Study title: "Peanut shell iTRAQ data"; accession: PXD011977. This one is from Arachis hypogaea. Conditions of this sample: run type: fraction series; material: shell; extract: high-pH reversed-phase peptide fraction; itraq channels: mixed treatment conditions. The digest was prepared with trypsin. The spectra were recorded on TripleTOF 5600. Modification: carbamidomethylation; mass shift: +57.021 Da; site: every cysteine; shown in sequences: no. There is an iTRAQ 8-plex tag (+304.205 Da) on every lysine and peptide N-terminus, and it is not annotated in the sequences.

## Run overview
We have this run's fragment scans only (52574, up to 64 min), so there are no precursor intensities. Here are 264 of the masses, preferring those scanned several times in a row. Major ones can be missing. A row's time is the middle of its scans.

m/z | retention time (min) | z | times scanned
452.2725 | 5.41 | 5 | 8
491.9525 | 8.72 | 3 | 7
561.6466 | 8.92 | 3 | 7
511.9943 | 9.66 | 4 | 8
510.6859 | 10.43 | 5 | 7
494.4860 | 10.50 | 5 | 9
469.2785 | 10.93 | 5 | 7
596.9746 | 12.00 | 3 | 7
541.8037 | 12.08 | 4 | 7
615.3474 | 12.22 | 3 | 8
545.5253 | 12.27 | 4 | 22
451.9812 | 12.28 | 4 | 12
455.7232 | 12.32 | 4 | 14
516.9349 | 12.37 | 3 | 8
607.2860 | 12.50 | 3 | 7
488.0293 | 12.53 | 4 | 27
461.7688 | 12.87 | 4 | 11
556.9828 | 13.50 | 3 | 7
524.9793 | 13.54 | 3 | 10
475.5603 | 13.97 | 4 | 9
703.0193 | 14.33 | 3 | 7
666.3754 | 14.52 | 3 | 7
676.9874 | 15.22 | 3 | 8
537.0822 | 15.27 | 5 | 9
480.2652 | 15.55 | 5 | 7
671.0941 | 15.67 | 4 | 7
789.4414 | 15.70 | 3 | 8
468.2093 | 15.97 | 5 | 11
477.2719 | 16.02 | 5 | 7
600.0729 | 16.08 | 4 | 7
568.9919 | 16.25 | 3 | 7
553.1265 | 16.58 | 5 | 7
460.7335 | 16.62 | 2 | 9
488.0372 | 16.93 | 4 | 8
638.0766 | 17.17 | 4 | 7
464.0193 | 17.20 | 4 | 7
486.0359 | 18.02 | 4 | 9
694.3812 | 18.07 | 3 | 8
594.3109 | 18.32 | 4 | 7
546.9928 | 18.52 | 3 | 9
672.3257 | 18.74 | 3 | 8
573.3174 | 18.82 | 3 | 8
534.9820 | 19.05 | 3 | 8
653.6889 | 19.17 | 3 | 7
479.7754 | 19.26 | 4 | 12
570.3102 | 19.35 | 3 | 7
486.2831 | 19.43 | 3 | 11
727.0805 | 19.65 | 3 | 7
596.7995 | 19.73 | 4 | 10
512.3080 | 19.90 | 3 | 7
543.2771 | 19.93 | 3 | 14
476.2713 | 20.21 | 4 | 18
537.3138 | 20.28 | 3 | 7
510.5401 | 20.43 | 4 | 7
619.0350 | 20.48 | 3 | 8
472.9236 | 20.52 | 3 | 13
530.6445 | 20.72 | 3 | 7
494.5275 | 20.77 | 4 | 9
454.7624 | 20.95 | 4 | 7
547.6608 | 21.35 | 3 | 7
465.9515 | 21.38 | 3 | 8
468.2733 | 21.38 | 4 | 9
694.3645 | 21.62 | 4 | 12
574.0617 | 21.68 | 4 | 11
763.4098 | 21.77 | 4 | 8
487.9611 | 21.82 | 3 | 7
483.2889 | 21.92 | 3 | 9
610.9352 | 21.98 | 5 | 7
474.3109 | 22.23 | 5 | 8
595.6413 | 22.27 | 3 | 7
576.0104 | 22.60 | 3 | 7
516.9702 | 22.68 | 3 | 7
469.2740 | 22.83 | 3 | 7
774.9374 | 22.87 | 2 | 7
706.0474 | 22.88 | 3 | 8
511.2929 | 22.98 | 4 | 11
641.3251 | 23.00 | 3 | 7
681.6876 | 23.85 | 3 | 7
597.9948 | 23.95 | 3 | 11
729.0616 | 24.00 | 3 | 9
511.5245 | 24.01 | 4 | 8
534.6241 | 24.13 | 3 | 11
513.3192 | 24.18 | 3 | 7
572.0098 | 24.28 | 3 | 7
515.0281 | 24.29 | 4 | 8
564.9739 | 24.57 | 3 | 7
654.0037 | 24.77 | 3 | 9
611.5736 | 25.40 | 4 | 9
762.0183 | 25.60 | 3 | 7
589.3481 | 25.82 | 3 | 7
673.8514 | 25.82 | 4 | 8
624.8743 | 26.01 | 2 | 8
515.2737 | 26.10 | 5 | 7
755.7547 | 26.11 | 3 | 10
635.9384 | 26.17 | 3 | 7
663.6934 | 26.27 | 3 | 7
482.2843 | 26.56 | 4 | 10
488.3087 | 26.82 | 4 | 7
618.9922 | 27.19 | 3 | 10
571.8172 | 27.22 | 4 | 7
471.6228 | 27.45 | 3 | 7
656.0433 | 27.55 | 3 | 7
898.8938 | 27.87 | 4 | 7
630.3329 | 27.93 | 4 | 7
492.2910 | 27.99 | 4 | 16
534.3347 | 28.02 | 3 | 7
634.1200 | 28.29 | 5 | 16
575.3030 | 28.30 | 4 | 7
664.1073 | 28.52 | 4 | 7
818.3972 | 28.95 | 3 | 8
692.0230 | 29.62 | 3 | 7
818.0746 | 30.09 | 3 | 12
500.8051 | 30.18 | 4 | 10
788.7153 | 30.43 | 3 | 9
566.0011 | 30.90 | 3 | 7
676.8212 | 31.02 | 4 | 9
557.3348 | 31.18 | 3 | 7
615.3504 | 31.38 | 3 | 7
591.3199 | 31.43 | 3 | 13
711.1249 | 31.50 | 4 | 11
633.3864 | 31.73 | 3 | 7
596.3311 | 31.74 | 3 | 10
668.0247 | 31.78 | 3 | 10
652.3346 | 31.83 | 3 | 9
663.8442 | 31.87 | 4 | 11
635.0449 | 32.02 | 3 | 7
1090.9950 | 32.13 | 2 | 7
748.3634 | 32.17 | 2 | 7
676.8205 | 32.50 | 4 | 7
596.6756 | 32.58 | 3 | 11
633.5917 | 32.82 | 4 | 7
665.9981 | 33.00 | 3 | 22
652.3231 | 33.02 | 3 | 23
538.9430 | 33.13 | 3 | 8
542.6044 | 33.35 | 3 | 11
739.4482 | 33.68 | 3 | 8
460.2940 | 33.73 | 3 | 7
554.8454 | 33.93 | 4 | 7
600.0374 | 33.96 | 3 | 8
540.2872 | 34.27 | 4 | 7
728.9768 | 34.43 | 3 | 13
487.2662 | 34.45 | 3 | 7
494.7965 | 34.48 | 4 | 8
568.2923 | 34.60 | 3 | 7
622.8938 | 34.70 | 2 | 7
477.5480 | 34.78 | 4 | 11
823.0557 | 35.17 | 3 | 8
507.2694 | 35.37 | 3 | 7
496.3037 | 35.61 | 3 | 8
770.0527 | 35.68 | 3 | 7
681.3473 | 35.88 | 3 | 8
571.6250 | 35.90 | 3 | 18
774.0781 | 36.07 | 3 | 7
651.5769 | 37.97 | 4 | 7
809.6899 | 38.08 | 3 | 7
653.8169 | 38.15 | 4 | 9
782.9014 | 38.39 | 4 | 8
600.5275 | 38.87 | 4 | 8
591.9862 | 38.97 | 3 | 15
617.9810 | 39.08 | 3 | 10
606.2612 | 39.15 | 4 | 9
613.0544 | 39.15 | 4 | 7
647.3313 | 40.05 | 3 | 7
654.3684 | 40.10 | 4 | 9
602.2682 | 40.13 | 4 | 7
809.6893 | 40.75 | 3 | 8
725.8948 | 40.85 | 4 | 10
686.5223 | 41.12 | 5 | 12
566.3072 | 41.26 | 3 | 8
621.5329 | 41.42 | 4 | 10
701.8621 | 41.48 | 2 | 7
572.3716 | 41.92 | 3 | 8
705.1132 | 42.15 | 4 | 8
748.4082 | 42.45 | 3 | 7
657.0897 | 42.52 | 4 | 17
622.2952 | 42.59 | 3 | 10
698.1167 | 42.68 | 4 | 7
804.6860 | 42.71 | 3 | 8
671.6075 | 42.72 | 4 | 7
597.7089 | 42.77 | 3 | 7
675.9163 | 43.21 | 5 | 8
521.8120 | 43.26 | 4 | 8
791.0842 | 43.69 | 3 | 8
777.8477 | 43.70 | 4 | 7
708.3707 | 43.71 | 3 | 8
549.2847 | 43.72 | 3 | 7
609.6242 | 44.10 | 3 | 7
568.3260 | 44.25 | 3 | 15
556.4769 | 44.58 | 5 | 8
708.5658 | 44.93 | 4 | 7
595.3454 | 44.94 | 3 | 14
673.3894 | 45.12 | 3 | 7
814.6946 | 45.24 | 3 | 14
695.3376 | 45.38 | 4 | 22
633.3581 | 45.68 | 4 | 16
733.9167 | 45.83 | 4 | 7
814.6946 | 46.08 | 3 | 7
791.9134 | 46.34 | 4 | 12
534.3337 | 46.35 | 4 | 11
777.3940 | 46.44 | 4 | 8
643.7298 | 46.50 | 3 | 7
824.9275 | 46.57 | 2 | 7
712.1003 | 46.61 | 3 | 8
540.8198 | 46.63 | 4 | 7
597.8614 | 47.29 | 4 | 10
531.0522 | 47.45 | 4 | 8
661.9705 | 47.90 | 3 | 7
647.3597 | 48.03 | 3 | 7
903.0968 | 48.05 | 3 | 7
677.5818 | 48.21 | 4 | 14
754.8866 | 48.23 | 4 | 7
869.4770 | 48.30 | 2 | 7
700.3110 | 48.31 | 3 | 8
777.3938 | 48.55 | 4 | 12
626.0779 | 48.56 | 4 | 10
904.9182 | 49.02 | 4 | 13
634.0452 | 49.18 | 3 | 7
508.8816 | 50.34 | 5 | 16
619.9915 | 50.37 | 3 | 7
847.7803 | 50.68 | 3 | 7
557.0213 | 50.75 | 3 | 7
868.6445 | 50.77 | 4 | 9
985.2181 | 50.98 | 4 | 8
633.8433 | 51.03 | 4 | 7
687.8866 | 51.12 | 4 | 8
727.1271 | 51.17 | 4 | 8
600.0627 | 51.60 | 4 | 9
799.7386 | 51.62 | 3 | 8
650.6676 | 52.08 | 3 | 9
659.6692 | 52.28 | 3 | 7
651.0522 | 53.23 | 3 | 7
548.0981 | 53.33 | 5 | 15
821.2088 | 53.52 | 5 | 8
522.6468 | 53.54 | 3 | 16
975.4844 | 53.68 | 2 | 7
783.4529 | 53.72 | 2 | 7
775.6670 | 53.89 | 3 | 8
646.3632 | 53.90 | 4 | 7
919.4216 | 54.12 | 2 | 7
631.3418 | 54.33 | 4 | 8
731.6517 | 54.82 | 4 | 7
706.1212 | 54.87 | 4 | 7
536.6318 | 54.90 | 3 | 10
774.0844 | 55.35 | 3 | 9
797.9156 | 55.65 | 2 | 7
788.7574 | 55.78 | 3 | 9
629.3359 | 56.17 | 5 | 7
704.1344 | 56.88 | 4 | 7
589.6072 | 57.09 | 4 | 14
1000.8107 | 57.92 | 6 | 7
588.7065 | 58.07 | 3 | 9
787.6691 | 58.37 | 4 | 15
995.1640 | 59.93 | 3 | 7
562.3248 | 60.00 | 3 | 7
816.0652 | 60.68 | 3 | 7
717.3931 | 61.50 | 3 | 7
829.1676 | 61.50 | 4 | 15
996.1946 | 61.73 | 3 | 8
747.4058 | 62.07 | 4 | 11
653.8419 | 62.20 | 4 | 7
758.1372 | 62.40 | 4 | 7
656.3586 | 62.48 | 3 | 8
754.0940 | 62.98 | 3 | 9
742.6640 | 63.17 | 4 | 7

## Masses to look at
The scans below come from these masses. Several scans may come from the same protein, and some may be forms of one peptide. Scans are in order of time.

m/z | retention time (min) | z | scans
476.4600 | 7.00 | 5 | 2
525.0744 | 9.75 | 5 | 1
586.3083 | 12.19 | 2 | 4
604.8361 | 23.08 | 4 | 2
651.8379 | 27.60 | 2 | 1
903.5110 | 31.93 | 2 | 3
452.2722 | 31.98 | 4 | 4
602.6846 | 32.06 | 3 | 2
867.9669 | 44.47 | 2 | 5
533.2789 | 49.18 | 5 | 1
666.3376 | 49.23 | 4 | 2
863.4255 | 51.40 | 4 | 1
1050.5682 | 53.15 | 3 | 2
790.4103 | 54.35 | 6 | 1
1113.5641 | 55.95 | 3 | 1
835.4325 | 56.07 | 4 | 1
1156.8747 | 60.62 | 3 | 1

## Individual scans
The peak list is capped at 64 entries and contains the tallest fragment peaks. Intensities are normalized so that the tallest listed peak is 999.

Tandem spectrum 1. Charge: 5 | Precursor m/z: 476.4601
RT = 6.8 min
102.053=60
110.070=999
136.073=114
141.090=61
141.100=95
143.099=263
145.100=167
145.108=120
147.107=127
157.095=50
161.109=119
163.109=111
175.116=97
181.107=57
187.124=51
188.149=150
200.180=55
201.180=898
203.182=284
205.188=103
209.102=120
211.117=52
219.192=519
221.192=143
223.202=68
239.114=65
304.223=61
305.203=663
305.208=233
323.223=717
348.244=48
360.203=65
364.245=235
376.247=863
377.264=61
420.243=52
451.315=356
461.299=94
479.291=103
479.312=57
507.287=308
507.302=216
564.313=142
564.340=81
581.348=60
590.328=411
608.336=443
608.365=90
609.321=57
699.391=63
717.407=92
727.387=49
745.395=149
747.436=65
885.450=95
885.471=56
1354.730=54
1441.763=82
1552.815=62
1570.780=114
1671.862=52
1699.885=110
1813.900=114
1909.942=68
Fragment matches: -
Putative peptide: unidentified

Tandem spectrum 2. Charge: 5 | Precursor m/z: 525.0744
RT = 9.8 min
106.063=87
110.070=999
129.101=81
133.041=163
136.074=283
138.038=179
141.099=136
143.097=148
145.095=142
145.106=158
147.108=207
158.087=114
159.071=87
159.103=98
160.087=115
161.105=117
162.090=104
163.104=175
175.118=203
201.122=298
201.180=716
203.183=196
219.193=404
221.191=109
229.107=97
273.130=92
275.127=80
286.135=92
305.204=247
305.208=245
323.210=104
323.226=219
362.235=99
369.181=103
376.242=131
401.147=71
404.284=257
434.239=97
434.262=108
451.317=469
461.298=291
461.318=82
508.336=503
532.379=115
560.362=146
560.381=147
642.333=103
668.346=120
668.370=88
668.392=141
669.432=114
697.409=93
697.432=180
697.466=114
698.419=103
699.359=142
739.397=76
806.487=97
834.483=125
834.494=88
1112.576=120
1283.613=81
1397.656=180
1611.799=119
Fragment matches: 110.07 immonium H | 133.04 immonium C(cam) | 136.07 immonium Y | 404.28 b1+ | 451.32 y1+ | 461.30 b2+ | 508.34 y2+ | 532.38 a3+ | 560.36 b3+ | 642.33 b9++ | 668.37 y3+ | 669.43 a4+ | 697.43 b4+ | 699.36 b10++ | 739.40 y4+ | 834.49 b5+ | 1112.58 b7+ | 1611.80 b12+
Putative peptide: VGVHHYDGNNVDLGTACGK
Confidence: 0.99
From: Ribosomal protein eL8/eL30/eS12/Gadd45 domain-containing protein (Ahy_A08g040083, A0A445BY51)

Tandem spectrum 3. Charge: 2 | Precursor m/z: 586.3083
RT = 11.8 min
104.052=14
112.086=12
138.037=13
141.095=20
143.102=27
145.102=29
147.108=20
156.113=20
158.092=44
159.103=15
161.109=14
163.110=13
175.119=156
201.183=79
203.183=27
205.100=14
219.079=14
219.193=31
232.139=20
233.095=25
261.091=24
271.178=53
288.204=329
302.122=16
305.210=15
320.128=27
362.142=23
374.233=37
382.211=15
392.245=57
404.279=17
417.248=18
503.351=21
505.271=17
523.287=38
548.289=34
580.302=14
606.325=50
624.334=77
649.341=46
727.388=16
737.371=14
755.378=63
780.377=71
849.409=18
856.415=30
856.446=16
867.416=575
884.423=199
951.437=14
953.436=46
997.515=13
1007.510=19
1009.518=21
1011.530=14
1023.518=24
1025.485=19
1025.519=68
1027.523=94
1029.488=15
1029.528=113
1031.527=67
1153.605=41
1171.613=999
Fragment matches: 104.05 immonium M | 112.09 immonium R-NH3 | 158.09 y1-NH3+ | 175.12 y1+ | 271.18 y2-NH3+ | 288.20 y2+ | 362.14 int(TME) | 392.25 b1+ | 417.25 y3+ | 505.27 b2-H2O+ | 523.29 b2+ | 548.29 y4+ | 606.33 b3-H2O+ | 624.33 b3+ | 649.34 y5+ | 737.37 b4-H2O+ | 755.38 b4+ | 780.38 y6+ | 884.42 b5+ | 997.52 b6+ | 1171.61 precursor+
Putative peptide: SMTMEIR
Confidence: 0.99
From: Succinate dehydrogenase [ubiquinone] flavoprotein subunit, mitochondrial (Ahy_Scaffold1g106774, A0A444WS55)

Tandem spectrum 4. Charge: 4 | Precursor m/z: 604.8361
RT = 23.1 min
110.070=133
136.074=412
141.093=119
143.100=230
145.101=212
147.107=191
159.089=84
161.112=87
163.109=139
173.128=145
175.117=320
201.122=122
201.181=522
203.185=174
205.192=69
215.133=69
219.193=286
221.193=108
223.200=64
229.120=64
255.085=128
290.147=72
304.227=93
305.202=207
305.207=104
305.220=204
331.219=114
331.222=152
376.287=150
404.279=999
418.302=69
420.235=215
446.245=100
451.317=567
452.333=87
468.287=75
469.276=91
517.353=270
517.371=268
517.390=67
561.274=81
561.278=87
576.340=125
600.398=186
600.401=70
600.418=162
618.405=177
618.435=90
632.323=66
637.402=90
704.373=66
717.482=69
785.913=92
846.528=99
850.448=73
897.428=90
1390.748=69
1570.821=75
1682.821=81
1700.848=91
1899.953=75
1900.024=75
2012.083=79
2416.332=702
Fragment matches: 136.07 immonium Y | 175.12 y1+ | 331.22 y2+ | 376.29 a1+ | 404.28 b1+ | 446.25 y3+ | 517.37 b2+ | 561.27 y4+ | 600.40 b3-H2O+ | 618.41 b3+ | 704.37 y9++ | 717.48 b4+ | 785.91 y10++ | 846.53 b5+ | 850.45 y11++ | 1390.75 y9-NH3+ | 1570.82 y10+ | 1682.82 y11-NH3+ | 1899.95 y13+ | 2416.33 precursor+
Putative peptide: VITVEYAIKDDDDRR
Confidence: 0.99
From: RRM domain-containing protein (Ahy_A02g005185, A0A445E5Y0)

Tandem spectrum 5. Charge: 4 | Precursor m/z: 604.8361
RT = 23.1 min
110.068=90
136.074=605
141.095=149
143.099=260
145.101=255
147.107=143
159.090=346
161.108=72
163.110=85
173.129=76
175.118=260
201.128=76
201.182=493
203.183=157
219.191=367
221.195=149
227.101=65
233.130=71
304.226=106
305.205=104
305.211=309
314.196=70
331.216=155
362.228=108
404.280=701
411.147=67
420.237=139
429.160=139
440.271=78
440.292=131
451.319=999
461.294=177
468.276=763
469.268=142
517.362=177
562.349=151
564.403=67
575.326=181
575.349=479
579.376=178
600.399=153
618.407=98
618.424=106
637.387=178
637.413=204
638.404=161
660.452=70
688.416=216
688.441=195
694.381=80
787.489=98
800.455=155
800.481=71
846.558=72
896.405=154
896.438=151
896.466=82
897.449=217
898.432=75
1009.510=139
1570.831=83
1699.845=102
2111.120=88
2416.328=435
Same precursor as scan 4 and at about the same time. Shared peaks include scan 4's b1+, b2+, b3+, y1+ and y2+.
Fragment matches: 136.07 immonium Y | 175.12 y1+ | 305.21 whole tag | 314.20 y2-NH3+ | 331.22 y2+ | 404.28 b1+ | 517.36 b2+ | 600.40 b3-H2O+ | 618.41 b3+ | 1699.85 y11+ | 2416.33 precursor+
Putative peptide: VITVEYAIKDDDDRR
Confidence: 0.99
From: RRM domain-containing protein (Ahy_A02g005185, A0A445E5Y0)

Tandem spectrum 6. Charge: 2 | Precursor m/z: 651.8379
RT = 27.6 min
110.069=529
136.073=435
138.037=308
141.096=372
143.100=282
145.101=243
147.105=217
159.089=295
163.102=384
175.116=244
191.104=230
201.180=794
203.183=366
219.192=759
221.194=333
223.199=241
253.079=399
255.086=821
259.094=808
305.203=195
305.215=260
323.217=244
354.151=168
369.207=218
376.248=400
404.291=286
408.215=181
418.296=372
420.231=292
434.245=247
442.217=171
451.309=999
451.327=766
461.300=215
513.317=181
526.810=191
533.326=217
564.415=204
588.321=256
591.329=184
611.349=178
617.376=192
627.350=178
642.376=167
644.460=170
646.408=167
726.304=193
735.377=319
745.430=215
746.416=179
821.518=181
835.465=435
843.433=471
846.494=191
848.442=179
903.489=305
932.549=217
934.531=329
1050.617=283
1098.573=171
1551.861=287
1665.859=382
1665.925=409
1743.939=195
Fragment matches: -
Putative peptide: none found

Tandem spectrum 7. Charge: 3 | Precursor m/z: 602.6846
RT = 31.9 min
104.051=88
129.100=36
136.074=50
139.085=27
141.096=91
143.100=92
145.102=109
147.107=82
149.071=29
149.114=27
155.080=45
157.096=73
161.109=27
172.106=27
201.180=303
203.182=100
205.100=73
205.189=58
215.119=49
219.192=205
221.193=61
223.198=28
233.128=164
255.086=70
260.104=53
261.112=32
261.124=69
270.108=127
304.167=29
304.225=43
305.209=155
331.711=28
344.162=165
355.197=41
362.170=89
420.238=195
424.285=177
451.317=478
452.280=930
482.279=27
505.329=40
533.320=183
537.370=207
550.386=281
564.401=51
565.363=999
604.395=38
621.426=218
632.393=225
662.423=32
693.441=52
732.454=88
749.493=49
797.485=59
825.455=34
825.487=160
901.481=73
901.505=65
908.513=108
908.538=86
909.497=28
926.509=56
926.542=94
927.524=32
Fragment matches: 104.05 immonium M | 136.07 immonium Y | 233.13 int(PY-CO) | 261.12 int(PY) | 344.16 int(PYT-H2O) | 362.17 int(PYT) | 424.29 a1+ | 451.32 y1+ | 452.28 b1+ | 482.28 y6-H2O++ | 537.37 a2+ | 550.39 y2+ | 565.36 b2+ | 604.40 y3-NH3+ | 621.43 y3+ | 662.42 b3+ | 732.45 y4-NH3+ | 749.49 y4+ | 797.49 a4+ | 825.49 b4+ | 908.51 b5-H2O+ | 926.54 b5+
Putative peptide: FLPYTMQAVK
Confidence: 0.99
From: Inosine-5'-monophosphate dehydrogenase (Ahy_A02g006598, A0A445EAD2)

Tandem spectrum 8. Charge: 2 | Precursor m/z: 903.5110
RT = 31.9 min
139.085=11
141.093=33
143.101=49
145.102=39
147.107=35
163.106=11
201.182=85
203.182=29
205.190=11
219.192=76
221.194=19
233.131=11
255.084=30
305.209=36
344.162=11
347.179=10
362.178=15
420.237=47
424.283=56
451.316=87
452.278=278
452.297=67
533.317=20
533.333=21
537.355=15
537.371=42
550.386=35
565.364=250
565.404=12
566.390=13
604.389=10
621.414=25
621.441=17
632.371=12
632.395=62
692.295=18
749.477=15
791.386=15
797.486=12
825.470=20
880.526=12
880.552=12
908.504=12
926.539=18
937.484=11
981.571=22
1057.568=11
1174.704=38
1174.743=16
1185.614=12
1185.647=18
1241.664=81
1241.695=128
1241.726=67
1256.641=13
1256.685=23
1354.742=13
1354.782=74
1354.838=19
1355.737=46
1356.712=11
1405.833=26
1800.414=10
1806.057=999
Same neutral mass as scan 7, at another charge and at about the same time. Recurring here: that scan's b1+, b2+, b4+, b5+, y1+, y2+, y3+ and y4+.
Fragment matches: 424.28 a1+ | 451.32 y1+ | 452.28 b1+ | 537.37 a2+ | 550.39 y2+ | 565.36 b2+ | 604.39 y3-NH3+ | 621.41 y3+ | 749.48 y4+ | 797.49 a4+ | 825.47 b4+ | 880.53 y5+ | 908.50 b5-H2O+ | 926.54 b5+ | 981.57 y6+ | 1057.57 b6+ | 1185.61 b7+ | 1241.70 y8+ | 1256.69 b8+ | 1354.78 y9+ | 1355.74 b9+
Putative peptide: FLPYTMQAVK
Confidence: 0.99
From: Inosine-5'-monophosphate dehydrogenase (Ahy_A02g006598, A0A445EAD2)

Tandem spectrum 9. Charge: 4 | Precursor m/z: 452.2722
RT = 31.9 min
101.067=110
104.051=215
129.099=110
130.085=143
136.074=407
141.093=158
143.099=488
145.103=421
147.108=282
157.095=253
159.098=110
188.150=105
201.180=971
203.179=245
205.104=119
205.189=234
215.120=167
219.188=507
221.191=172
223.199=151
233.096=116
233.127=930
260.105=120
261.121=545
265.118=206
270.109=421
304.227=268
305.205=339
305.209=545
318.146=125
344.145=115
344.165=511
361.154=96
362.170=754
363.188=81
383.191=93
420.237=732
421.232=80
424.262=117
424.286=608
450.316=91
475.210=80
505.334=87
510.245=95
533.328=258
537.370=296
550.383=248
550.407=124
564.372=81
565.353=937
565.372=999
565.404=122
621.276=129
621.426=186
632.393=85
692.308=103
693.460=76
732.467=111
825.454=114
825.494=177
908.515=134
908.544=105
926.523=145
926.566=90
The same neutral mass as scan 7, at another charge and at about the same time. Recurring here: scan 7's b2+, b4+, b5+, y2+ and y3+.
Fragment matches: 104.05 immonium M | 136.07 immonium Y | 361.15 int(TMQ) | 362.17 int(PYT) | 424.29 a1+ | 537.37 a2+ | 550.38 y2+ | 565.37 b2+ | 621.28 int(PYTMQ) | 621.43 y3+ | 692.31 int(PYTMQA) | 732.47 y4-NH3+ | 825.49 b4+ | 908.52 b5-H2O+ | 926.52 b5+
Putative peptide: FLPYTMQAVK
Confidence: 0.98
From: Inosine-5'-monophosphate dehydrogenase (Ahy_A02g006598, A0A445EAD2)

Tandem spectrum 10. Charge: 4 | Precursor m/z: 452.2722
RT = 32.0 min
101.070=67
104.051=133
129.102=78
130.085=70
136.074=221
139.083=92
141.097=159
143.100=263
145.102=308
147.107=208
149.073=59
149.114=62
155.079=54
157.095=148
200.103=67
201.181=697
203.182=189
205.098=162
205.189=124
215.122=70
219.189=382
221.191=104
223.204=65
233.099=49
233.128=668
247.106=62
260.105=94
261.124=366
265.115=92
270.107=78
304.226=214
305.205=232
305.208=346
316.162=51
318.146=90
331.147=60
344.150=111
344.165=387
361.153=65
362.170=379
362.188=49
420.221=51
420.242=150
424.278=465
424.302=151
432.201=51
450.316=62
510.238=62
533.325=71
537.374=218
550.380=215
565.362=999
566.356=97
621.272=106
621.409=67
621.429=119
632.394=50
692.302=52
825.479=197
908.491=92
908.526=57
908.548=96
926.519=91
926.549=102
The same precursor as scan 9 and at about the same time. Shared peaks include scan 9's b2+, b4+, b5+, y2+ and y3+.
Fragment matches: 101.07 immonium Q | 104.05 immonium M | 136.07 immonium Y | 361.15 int(TMQ) | 362.17 int(PYT) | 424.28 a1+ | 537.37 a2+ | 550.38 y2+ | 565.36 b2+ | 621.43 y3+ | 692.30 int(PYTMQA) | 825.48 b4+ | 908.53 b5-H2O+ | 926.52 b5+
Putative peptide: FLPYTMQAVK
Confidence: 0.99
From: Inosine-5'-monophosphate dehydrogenase (Ahy_A02g006598, A0A445EAD2)

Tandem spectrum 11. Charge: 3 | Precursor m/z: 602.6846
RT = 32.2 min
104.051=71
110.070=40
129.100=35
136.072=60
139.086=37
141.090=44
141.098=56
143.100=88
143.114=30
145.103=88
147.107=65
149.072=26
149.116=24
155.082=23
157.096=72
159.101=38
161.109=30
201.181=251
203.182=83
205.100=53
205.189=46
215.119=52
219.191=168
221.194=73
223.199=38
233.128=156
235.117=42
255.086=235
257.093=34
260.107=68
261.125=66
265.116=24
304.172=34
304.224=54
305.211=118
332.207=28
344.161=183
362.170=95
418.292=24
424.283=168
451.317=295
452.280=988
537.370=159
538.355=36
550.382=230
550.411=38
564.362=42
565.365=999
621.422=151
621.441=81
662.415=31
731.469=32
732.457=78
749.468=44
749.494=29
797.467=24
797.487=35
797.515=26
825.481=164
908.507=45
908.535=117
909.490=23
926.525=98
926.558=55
Same precursor as scan 7 and at about the same time. Shared peaks include that scan's b1+, b2+, b3+, b4+, b5+, y1+, y2+ and y3+.
Fragment matches: 104.05 immonium M | 233.13 int(PY-CO) | 260.11 int(MQ) | 261.13 int(PY) | 265.12 int(YT) | 305.21 whole tag | 344.16 int(PYT-H2O) | 362.17 int(PYT) | 424.28 a1+ | 451.32 y1+ | 452.28 b1+ | 537.37 a2+ | 550.38 y2+ | 565.37 b2+ | 621.42 y3+ | 662.42 b3+ | 731.47 y4-H2O+ | 732.46 y4-NH3+ | 797.49 a4+ | 825.48 b4+ | 908.51 b5-H2O+ | 926.53 b5+
Putative peptide: FLPYTMQAVK
Confidence: 0.99
From: Inosine-5'-monophosphate dehydrogenase (Ahy_A02g006598, A0A445EAD2)

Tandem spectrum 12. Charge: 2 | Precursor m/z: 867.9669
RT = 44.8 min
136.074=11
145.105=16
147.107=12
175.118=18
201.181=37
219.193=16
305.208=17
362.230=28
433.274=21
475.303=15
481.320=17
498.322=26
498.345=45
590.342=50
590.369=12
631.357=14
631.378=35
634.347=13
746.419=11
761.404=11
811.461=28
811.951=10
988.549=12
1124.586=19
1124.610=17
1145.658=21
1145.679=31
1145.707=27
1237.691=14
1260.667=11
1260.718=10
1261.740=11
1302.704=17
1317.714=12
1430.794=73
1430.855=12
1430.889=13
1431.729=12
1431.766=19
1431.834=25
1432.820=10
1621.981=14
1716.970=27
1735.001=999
Fragment matches: 175.12 y1+ | 433.27 b1+ | 631.38 y5+ | 634.35 b3+ | 746.42 y6+ | 988.55 y8+ | 1302.70 y11+
Putative peptide: QSNILEDLETLR
Confidence: 0.90
From: Coatomer subunit delta (Ahy_A09g041969, A0A445BEC7)

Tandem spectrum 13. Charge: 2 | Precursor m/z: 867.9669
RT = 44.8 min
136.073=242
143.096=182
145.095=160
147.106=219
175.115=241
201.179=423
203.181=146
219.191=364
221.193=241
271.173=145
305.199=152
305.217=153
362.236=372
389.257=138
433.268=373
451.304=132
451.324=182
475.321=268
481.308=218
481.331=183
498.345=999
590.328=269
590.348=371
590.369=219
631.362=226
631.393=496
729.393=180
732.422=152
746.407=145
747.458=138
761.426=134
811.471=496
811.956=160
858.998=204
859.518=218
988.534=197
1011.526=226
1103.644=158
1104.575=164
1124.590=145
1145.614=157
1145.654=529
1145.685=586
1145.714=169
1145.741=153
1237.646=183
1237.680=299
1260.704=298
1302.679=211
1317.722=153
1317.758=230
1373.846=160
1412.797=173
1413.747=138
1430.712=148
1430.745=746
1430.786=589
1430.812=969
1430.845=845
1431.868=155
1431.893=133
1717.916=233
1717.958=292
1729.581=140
Same precursor as scan 12 and at about the same time. Recurring here: that scan's b1+, y6+, y8+ and y11+.
Fragment matches: 271.17 y2-NH3+ | 389.26 y3+ | 433.27 b1+ | 746.41 y6+ | 988.53 y8+ | 1104.58 b7+ | 1302.68 y11+ | 1430.75 b10-NH3+
Putative peptide: QSNILEDLETLR
Confidence: 0.90
From: Coatomer subunit delta (Ahy_A09g041969, A0A445BEC7)

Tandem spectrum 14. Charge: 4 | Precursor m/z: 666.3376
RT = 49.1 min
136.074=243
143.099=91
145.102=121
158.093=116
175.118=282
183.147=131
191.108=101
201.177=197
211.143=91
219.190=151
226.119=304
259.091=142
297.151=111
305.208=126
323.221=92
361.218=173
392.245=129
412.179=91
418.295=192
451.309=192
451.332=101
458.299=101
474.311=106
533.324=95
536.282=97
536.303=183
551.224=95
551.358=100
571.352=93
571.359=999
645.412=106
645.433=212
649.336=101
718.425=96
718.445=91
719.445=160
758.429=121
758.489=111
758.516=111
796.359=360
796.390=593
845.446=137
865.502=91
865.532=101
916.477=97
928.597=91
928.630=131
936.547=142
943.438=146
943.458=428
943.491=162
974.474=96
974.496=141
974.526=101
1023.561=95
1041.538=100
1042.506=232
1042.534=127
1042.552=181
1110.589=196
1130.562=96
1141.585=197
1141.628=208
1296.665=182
Fragment matches: 158.09 y1-NH3+ | 175.12 y1+ | 211.14 int(PI) | 226.12 int(PQ) | 361.22 y3+ | 392.25 b1+ | 474.31 y4+ | 536.30 b3+ | 571.36 y5+ | 649.34 b4-H2O+ | 718.43 y6+ | 796.39 b5+ | 865.50 y7+ | 936.55 y8+ | 943.46 b6+ | 1023.56 y9+ | 1042.51 b7+ | 1110.59 y10+ | 1141.59 b8+ | 1296.67 y12+
Putative peptide: SGSMEFVVPQADSSAFFPISVR
Confidence: 0.99
From: Coatomer subunit delta (Ahy_A09g041969, A0A445BEC7)

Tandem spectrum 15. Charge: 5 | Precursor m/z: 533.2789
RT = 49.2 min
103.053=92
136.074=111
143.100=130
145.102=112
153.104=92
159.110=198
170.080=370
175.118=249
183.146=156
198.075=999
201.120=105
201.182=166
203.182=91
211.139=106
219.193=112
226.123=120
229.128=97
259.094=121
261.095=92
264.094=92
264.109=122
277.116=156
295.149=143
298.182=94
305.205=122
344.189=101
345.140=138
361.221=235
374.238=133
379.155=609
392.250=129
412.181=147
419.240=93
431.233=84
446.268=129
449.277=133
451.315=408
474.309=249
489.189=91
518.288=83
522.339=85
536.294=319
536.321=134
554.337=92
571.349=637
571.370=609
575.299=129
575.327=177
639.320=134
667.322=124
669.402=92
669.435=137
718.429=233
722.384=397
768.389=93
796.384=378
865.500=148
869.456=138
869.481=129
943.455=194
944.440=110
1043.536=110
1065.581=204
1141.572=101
Same neutral mass as scan 14, at another charge and at about the same time. The peaks in common include that scan's b6+, b8+, y1+, y3+, y4+, y5+, y6+ and y7+.
Fragment matches: 175.12 y1+ | 344.19 y3-NH3+ | 361.22 y3+ | 392.25 b1+ | 474.31 y4+ | 518.29 b3-H2O+ | 536.29 b3+ | 554.34 y5-NH3+ | 571.35 y5+ | 718.43 y6+ | 768.39 a5+ | 796.38 b5+ | 865.50 y7+ | 943.46 b6+ | 1141.57 b8+
Putative peptide: SGSMEFVVPQADSSAFFPISVR
Confidence: 0.99
From: Coatomer subunit delta (Ahy_A09g041969, A0A445BEC7)

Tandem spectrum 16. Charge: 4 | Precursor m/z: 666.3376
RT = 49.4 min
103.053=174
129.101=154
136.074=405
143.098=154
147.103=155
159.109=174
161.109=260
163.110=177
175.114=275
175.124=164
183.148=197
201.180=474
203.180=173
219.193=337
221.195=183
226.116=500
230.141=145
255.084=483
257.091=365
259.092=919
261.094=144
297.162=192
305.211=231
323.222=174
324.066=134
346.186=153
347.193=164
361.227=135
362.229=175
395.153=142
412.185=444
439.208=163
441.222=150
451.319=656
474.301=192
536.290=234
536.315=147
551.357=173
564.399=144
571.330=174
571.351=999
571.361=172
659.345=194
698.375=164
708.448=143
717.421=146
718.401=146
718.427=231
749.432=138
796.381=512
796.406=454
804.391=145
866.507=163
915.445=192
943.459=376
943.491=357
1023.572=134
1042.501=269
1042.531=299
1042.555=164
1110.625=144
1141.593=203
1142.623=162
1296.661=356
Same precursor as scan 14 and at about the same time. Recurring here: scan 14's b5+, b6+, b8+, y4+, y5+, y6+, y9+ and y12+.
Fragment matches: 305.21 whole tag | 412.19 int(PQAD) | 474.30 y4+ | 536.29 b3+ | 571.35 y5+ | 718.43 y6+ | 796.38 b5+ | 943.46 b6+ | 1023.57 y9+ | 1042.53 b7+ | 1141.59 b8+ | 1296.66 y12+
Putative peptide: SGSMEFVVPQADSSAFFPISVR
Confidence: 0.90
From: Coatomer subunit delta (Ahy_A09g041969, A0A445BEC7)

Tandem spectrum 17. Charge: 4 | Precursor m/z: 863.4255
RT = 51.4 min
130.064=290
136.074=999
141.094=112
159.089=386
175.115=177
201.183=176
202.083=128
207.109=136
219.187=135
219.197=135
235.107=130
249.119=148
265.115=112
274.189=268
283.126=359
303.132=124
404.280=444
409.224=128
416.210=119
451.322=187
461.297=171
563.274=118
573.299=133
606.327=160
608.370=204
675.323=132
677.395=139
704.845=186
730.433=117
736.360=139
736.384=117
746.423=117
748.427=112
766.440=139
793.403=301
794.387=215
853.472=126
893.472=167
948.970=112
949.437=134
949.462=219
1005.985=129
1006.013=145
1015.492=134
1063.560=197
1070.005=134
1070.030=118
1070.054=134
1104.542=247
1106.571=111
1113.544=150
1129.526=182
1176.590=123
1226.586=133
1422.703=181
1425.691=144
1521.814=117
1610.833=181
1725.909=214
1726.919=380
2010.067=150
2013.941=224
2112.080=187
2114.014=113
Fragment matches: 136.07 immonium Y | 274.19 y2+ | 573.30 y5+ | 704.85 b11-H2O++ | 736.36 y6+ | 1015.49 b7+ | 1104.54 y21-NH3++ | 1106.57 b19++ | 1129.53 b8+ | 1226.59 b9+ | 1610.83 b13+ | 2013.94 b17+ | 2112.08 y20+
Putative peptide: MGAHQADNPLSLASNSDVVFSIVGYPSDVR
Confidence: 0.90
From: 3-hydroxyisobutyrate dehydrogenase-like 1, mitochondrial (Ahy_A03g014502, A0A445DY80)

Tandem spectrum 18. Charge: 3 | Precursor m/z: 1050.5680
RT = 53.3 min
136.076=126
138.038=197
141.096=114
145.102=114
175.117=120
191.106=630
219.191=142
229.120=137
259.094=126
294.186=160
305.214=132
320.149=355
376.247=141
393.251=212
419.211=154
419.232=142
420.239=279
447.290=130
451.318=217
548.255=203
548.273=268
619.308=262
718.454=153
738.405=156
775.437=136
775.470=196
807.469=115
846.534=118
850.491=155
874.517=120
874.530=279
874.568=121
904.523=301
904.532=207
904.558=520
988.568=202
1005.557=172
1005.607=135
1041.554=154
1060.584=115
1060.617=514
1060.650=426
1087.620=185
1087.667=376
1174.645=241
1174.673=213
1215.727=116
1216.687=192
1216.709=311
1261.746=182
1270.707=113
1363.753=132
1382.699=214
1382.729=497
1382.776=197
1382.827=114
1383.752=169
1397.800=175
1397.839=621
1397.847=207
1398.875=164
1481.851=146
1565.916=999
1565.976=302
Fragment matches: 305.21 whole tag | 376.25 b1+ | 447.29 b2+ | 451.32 y1+ | 718.45 b5+ | 775.47 b6+ | 846.53 a7+ | 874.53 b7+ | 904.53 y6+ | 988.57 b8+ | 1005.61 y7+ | 1087.62 b9+ | 1216.69 b10+ | 1363.75 b11+ | 1397.84 y11+
Putative peptide: AASLAGVNVEFLEFPPVVTPPGTTK
Confidence: 0.99
From: Chalcone-flavonone isomerase family protein (CHI-II, A0A0B5HBM1)

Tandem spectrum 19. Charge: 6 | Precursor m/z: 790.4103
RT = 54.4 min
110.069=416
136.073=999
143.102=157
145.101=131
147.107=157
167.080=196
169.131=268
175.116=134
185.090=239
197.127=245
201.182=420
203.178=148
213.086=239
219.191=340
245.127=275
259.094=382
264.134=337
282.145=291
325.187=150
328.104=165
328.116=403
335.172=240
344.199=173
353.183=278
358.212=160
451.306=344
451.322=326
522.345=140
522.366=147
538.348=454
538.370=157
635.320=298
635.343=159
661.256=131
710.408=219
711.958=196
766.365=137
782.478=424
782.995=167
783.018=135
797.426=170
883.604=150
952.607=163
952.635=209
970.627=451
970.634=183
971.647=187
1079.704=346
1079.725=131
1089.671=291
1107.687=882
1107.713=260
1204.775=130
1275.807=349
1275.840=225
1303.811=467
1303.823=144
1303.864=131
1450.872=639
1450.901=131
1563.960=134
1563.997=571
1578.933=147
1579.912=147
Fragment matches: 110.07 immonium H | 136.07 immonium Y | 264.13 int(PPS-H2O) | 282.15 int(PPS) | 328.12 int(PDD) | 353.18 int(PPSA) | 358.21 int(FLP) | 451.32 y1+ | 538.35 y2+ | 710.41 y4+ | 782.48 b11++ | 797.43 y5+ | 883.60 b5+ | 952.64 b6-H2O+ | 970.63 b6+ | 1089.67 b7-H2O+ | 1107.69 b7+ | 1275.81 a9+ | 1303.81 b9+ | 1450.87 b10+ | 1563.96 b11+
Putative peptide: RVPILSHPVFLPPSAYIDSPDDFADSPFILVTESGN(deam)SK
Confidence: 0.90
From: Inosine-5'-monophosphate dehydrogenase (Ahy_A02g006598, A0A445EAD2)

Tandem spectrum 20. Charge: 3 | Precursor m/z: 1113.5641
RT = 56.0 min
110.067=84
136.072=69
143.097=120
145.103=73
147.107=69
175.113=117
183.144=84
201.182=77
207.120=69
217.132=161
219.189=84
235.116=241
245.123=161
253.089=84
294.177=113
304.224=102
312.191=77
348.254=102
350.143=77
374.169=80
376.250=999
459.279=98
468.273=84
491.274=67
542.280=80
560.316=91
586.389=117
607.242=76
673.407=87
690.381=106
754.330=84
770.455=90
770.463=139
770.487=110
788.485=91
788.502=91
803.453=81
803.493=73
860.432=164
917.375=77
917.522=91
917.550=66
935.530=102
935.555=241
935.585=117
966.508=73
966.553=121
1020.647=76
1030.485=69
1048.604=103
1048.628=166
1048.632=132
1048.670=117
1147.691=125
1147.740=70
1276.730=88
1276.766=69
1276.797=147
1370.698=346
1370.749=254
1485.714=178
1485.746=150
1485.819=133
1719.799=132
Fragment matches: 312.19 int(PIT) | 348.25 a1+ | 350.14 int(PHD) | 374.17 y3-NH3+ | 376.25 b1+ | 586.39 b3+ | 690.38 y6+ | 770.46 b5-H2O+ | 788.49 b5+ | 803.45 y7+ | 860.43 y14++ | 917.55 b6-H2O+ | 935.56 b6+ | 966.51 y8+ | 1048.63 b7+ | 1147.69 b8+ | 1276.73 b9+ | 1370.70 y11+ | 1485.71 y12+
Putative peptide: APITTFIVEPFVPHDQEFYLSIVSER
Confidence: 0.99
From: ATP citrate synthase (Ahy_A06g027290, A0A445CN78)

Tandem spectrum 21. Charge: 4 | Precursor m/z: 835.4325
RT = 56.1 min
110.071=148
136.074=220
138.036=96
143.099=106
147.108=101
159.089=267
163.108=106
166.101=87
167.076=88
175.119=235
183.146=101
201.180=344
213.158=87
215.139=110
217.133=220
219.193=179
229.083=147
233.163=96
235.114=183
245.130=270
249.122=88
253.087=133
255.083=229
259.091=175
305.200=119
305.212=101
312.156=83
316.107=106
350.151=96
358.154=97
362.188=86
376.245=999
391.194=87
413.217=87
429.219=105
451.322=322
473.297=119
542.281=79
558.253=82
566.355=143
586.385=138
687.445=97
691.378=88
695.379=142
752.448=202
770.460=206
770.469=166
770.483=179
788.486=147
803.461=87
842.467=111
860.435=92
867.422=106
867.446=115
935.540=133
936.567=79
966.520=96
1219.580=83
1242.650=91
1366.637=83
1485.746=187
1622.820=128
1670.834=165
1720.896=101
The same neutral mass as scan 20, at another charge and at about the same time. The peaks in common include scan 20's b1+, b3+, b5+, b6+, y7+, y8+, y12+ and y14++.
Fragment matches: 110.07 immonium H | 136.07 immonium Y | 175.12 y1+ | 305.21 whole tag | 376.25 b1+ | 391.19 y3+ | 473.30 b2+ | 586.39 b3+ | 687.45 b4+ | 770.47 b5-H2O+ | 788.49 b5+ | 803.46 y7+ | 860.44 y14++ | 935.54 b6+ | 966.52 y8+ | 1242.65 y10+ | 1485.75 y12+
Putative peptide: APITTFIVEPFVPHDQEFYLSIVSER
Confidence: 0.99
From: ATP citrate synthase (Ahy_A06g027290, A0A445CN78)

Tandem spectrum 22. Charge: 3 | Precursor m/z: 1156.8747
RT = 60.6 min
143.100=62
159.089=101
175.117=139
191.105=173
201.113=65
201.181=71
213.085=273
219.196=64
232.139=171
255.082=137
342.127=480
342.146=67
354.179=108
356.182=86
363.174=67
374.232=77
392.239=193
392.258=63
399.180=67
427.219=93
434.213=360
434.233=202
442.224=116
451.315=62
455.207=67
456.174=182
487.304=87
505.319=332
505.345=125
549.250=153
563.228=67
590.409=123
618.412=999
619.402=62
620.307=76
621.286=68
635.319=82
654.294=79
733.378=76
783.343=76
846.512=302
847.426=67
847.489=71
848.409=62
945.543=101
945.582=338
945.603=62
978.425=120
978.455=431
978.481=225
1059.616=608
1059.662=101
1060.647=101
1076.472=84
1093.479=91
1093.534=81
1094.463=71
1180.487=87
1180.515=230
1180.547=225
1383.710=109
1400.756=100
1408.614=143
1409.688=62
Fragment matches: 159.09 immonium W | 175.12 y1+ | 213.09 int(PD) | 232.14 y2+ | 342.13 int(PDE) | 363.17 y3+ | 392.24 b1+ | 434.21 y4+ | 456.17 int(NPDE) | 505.32 b2+ | 549.25 y5+ | 590.41 a3+ | 618.41 b3+ | 654.29 int(PMVNPD) | 733.38 y7+ | 846.51 b5+ | 945.58 b6+ | 978.46 y9+ | 1059.62 b7+ | 1093.48 y10+ | 1180.52 y11+ | 1383.71 b10-NH3+ | 1400.76 b10+ | 1408.61 y13+
Putative peptide: SLLPMVNPDEIVFGGWDISN(deam)MNLADAMGR picked at isotope +1
Confidence: 0.80
Lower-ranked matches: other (0.20)
From: inositol-3-phosphate synthase (Ahy_A03g011898, A0A444ZX63), if the peptide is right

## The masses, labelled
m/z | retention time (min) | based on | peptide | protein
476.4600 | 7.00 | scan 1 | unknown | -
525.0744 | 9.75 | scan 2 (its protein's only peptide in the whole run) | VGVHHYDGNNVDLGTACGK | Ribosomal protein eL8/eL30/eS12/Gadd45 domain-containing protein (A0A445BY51) (rests on one peptide)
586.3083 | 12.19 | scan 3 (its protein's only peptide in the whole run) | SMTMEIR | Succinate dehydrogenase [ubiquinone] flavoprotein subunit, mitochondrial (A0A444WS55) (rests on one peptide)
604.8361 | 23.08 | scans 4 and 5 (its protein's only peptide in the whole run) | VITVEYAIKDDDDRR | RRM domain-containing protein (A0A445E5Y0) (rests on one peptide)
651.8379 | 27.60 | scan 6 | unknown | -
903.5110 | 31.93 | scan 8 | FLPYTMQAVK | Inosine-5'-monophosphate dehydrogenase (A0A445EAD2)
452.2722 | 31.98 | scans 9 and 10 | FLPYTMQAVK | Inosine-5'-monophosphate dehydrogenase (A0A445EAD2)
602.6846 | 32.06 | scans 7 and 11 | FLPYTMQAVK | Inosine-5'-monophosphate dehydrogenase (A0A445EAD2)
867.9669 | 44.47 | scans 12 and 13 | QSNILEDLETLR | Coatomer subunit delta (A0A445BEC7)
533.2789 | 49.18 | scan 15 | SGSMEFVVPQADSSAFFPISVR | Coatomer subunit delta (A0A445BEC7)
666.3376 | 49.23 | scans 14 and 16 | SGSMEFVVPQADSSAFFPISVR | Coatomer subunit delta (A0A445BEC7)
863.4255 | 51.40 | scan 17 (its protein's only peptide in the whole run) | MGAHQADNPLSLASNSDVVFSIVGYPSDVR | 3-hydroxyisobutyrate dehydrogenase-like 1, mitochondrial (A0A445DY80) (rests on one peptide)
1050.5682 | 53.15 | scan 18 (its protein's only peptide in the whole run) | AASLAGVNVEFLEFPPVVTPPGTTK | CHI-II (rests on one peptide)
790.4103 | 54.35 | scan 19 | RVPILSHPVFLPPSAYIDSPDDFADSPFILVTESGN(deam)SK | Inosine-5'-monophosphate dehydrogenase (A0A445EAD2)
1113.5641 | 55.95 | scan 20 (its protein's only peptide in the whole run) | APITTFIVEPFVPHDQEFYLSIVSER | ATP citrate synthase (A0A445CN78) (rests on one peptide)
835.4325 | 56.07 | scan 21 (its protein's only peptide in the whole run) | APITTFIVEPFVPHDQEFYLSIVSER | ATP citrate synthase (A0A445CN78) (rests on one peptide)
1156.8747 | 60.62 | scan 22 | SLLPMVNPDEIVFGGWDISN(deam)MNLADAMGR picked at isotope +1 (uncertain) | inositol-3-phosphate synthase (A0A444ZX63), if the peptide is right

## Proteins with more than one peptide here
- Scans 7, 8, 9, 10, 11 and 19: 2 peptides of Inosine-5'-monophosphate dehydrogenase (Ahy_A02g006598, A0A445EAD2). These scans cover residues 105-142 and 445-454 of its 600 residues.
- Scans 12, 13, 14, 15 and 16: 2 peptides of Coatomer subunit delta (Ahy_A09g041969, A0A445BEC7). These scans cover residues 73-84 and 468-489 of its 529 residues.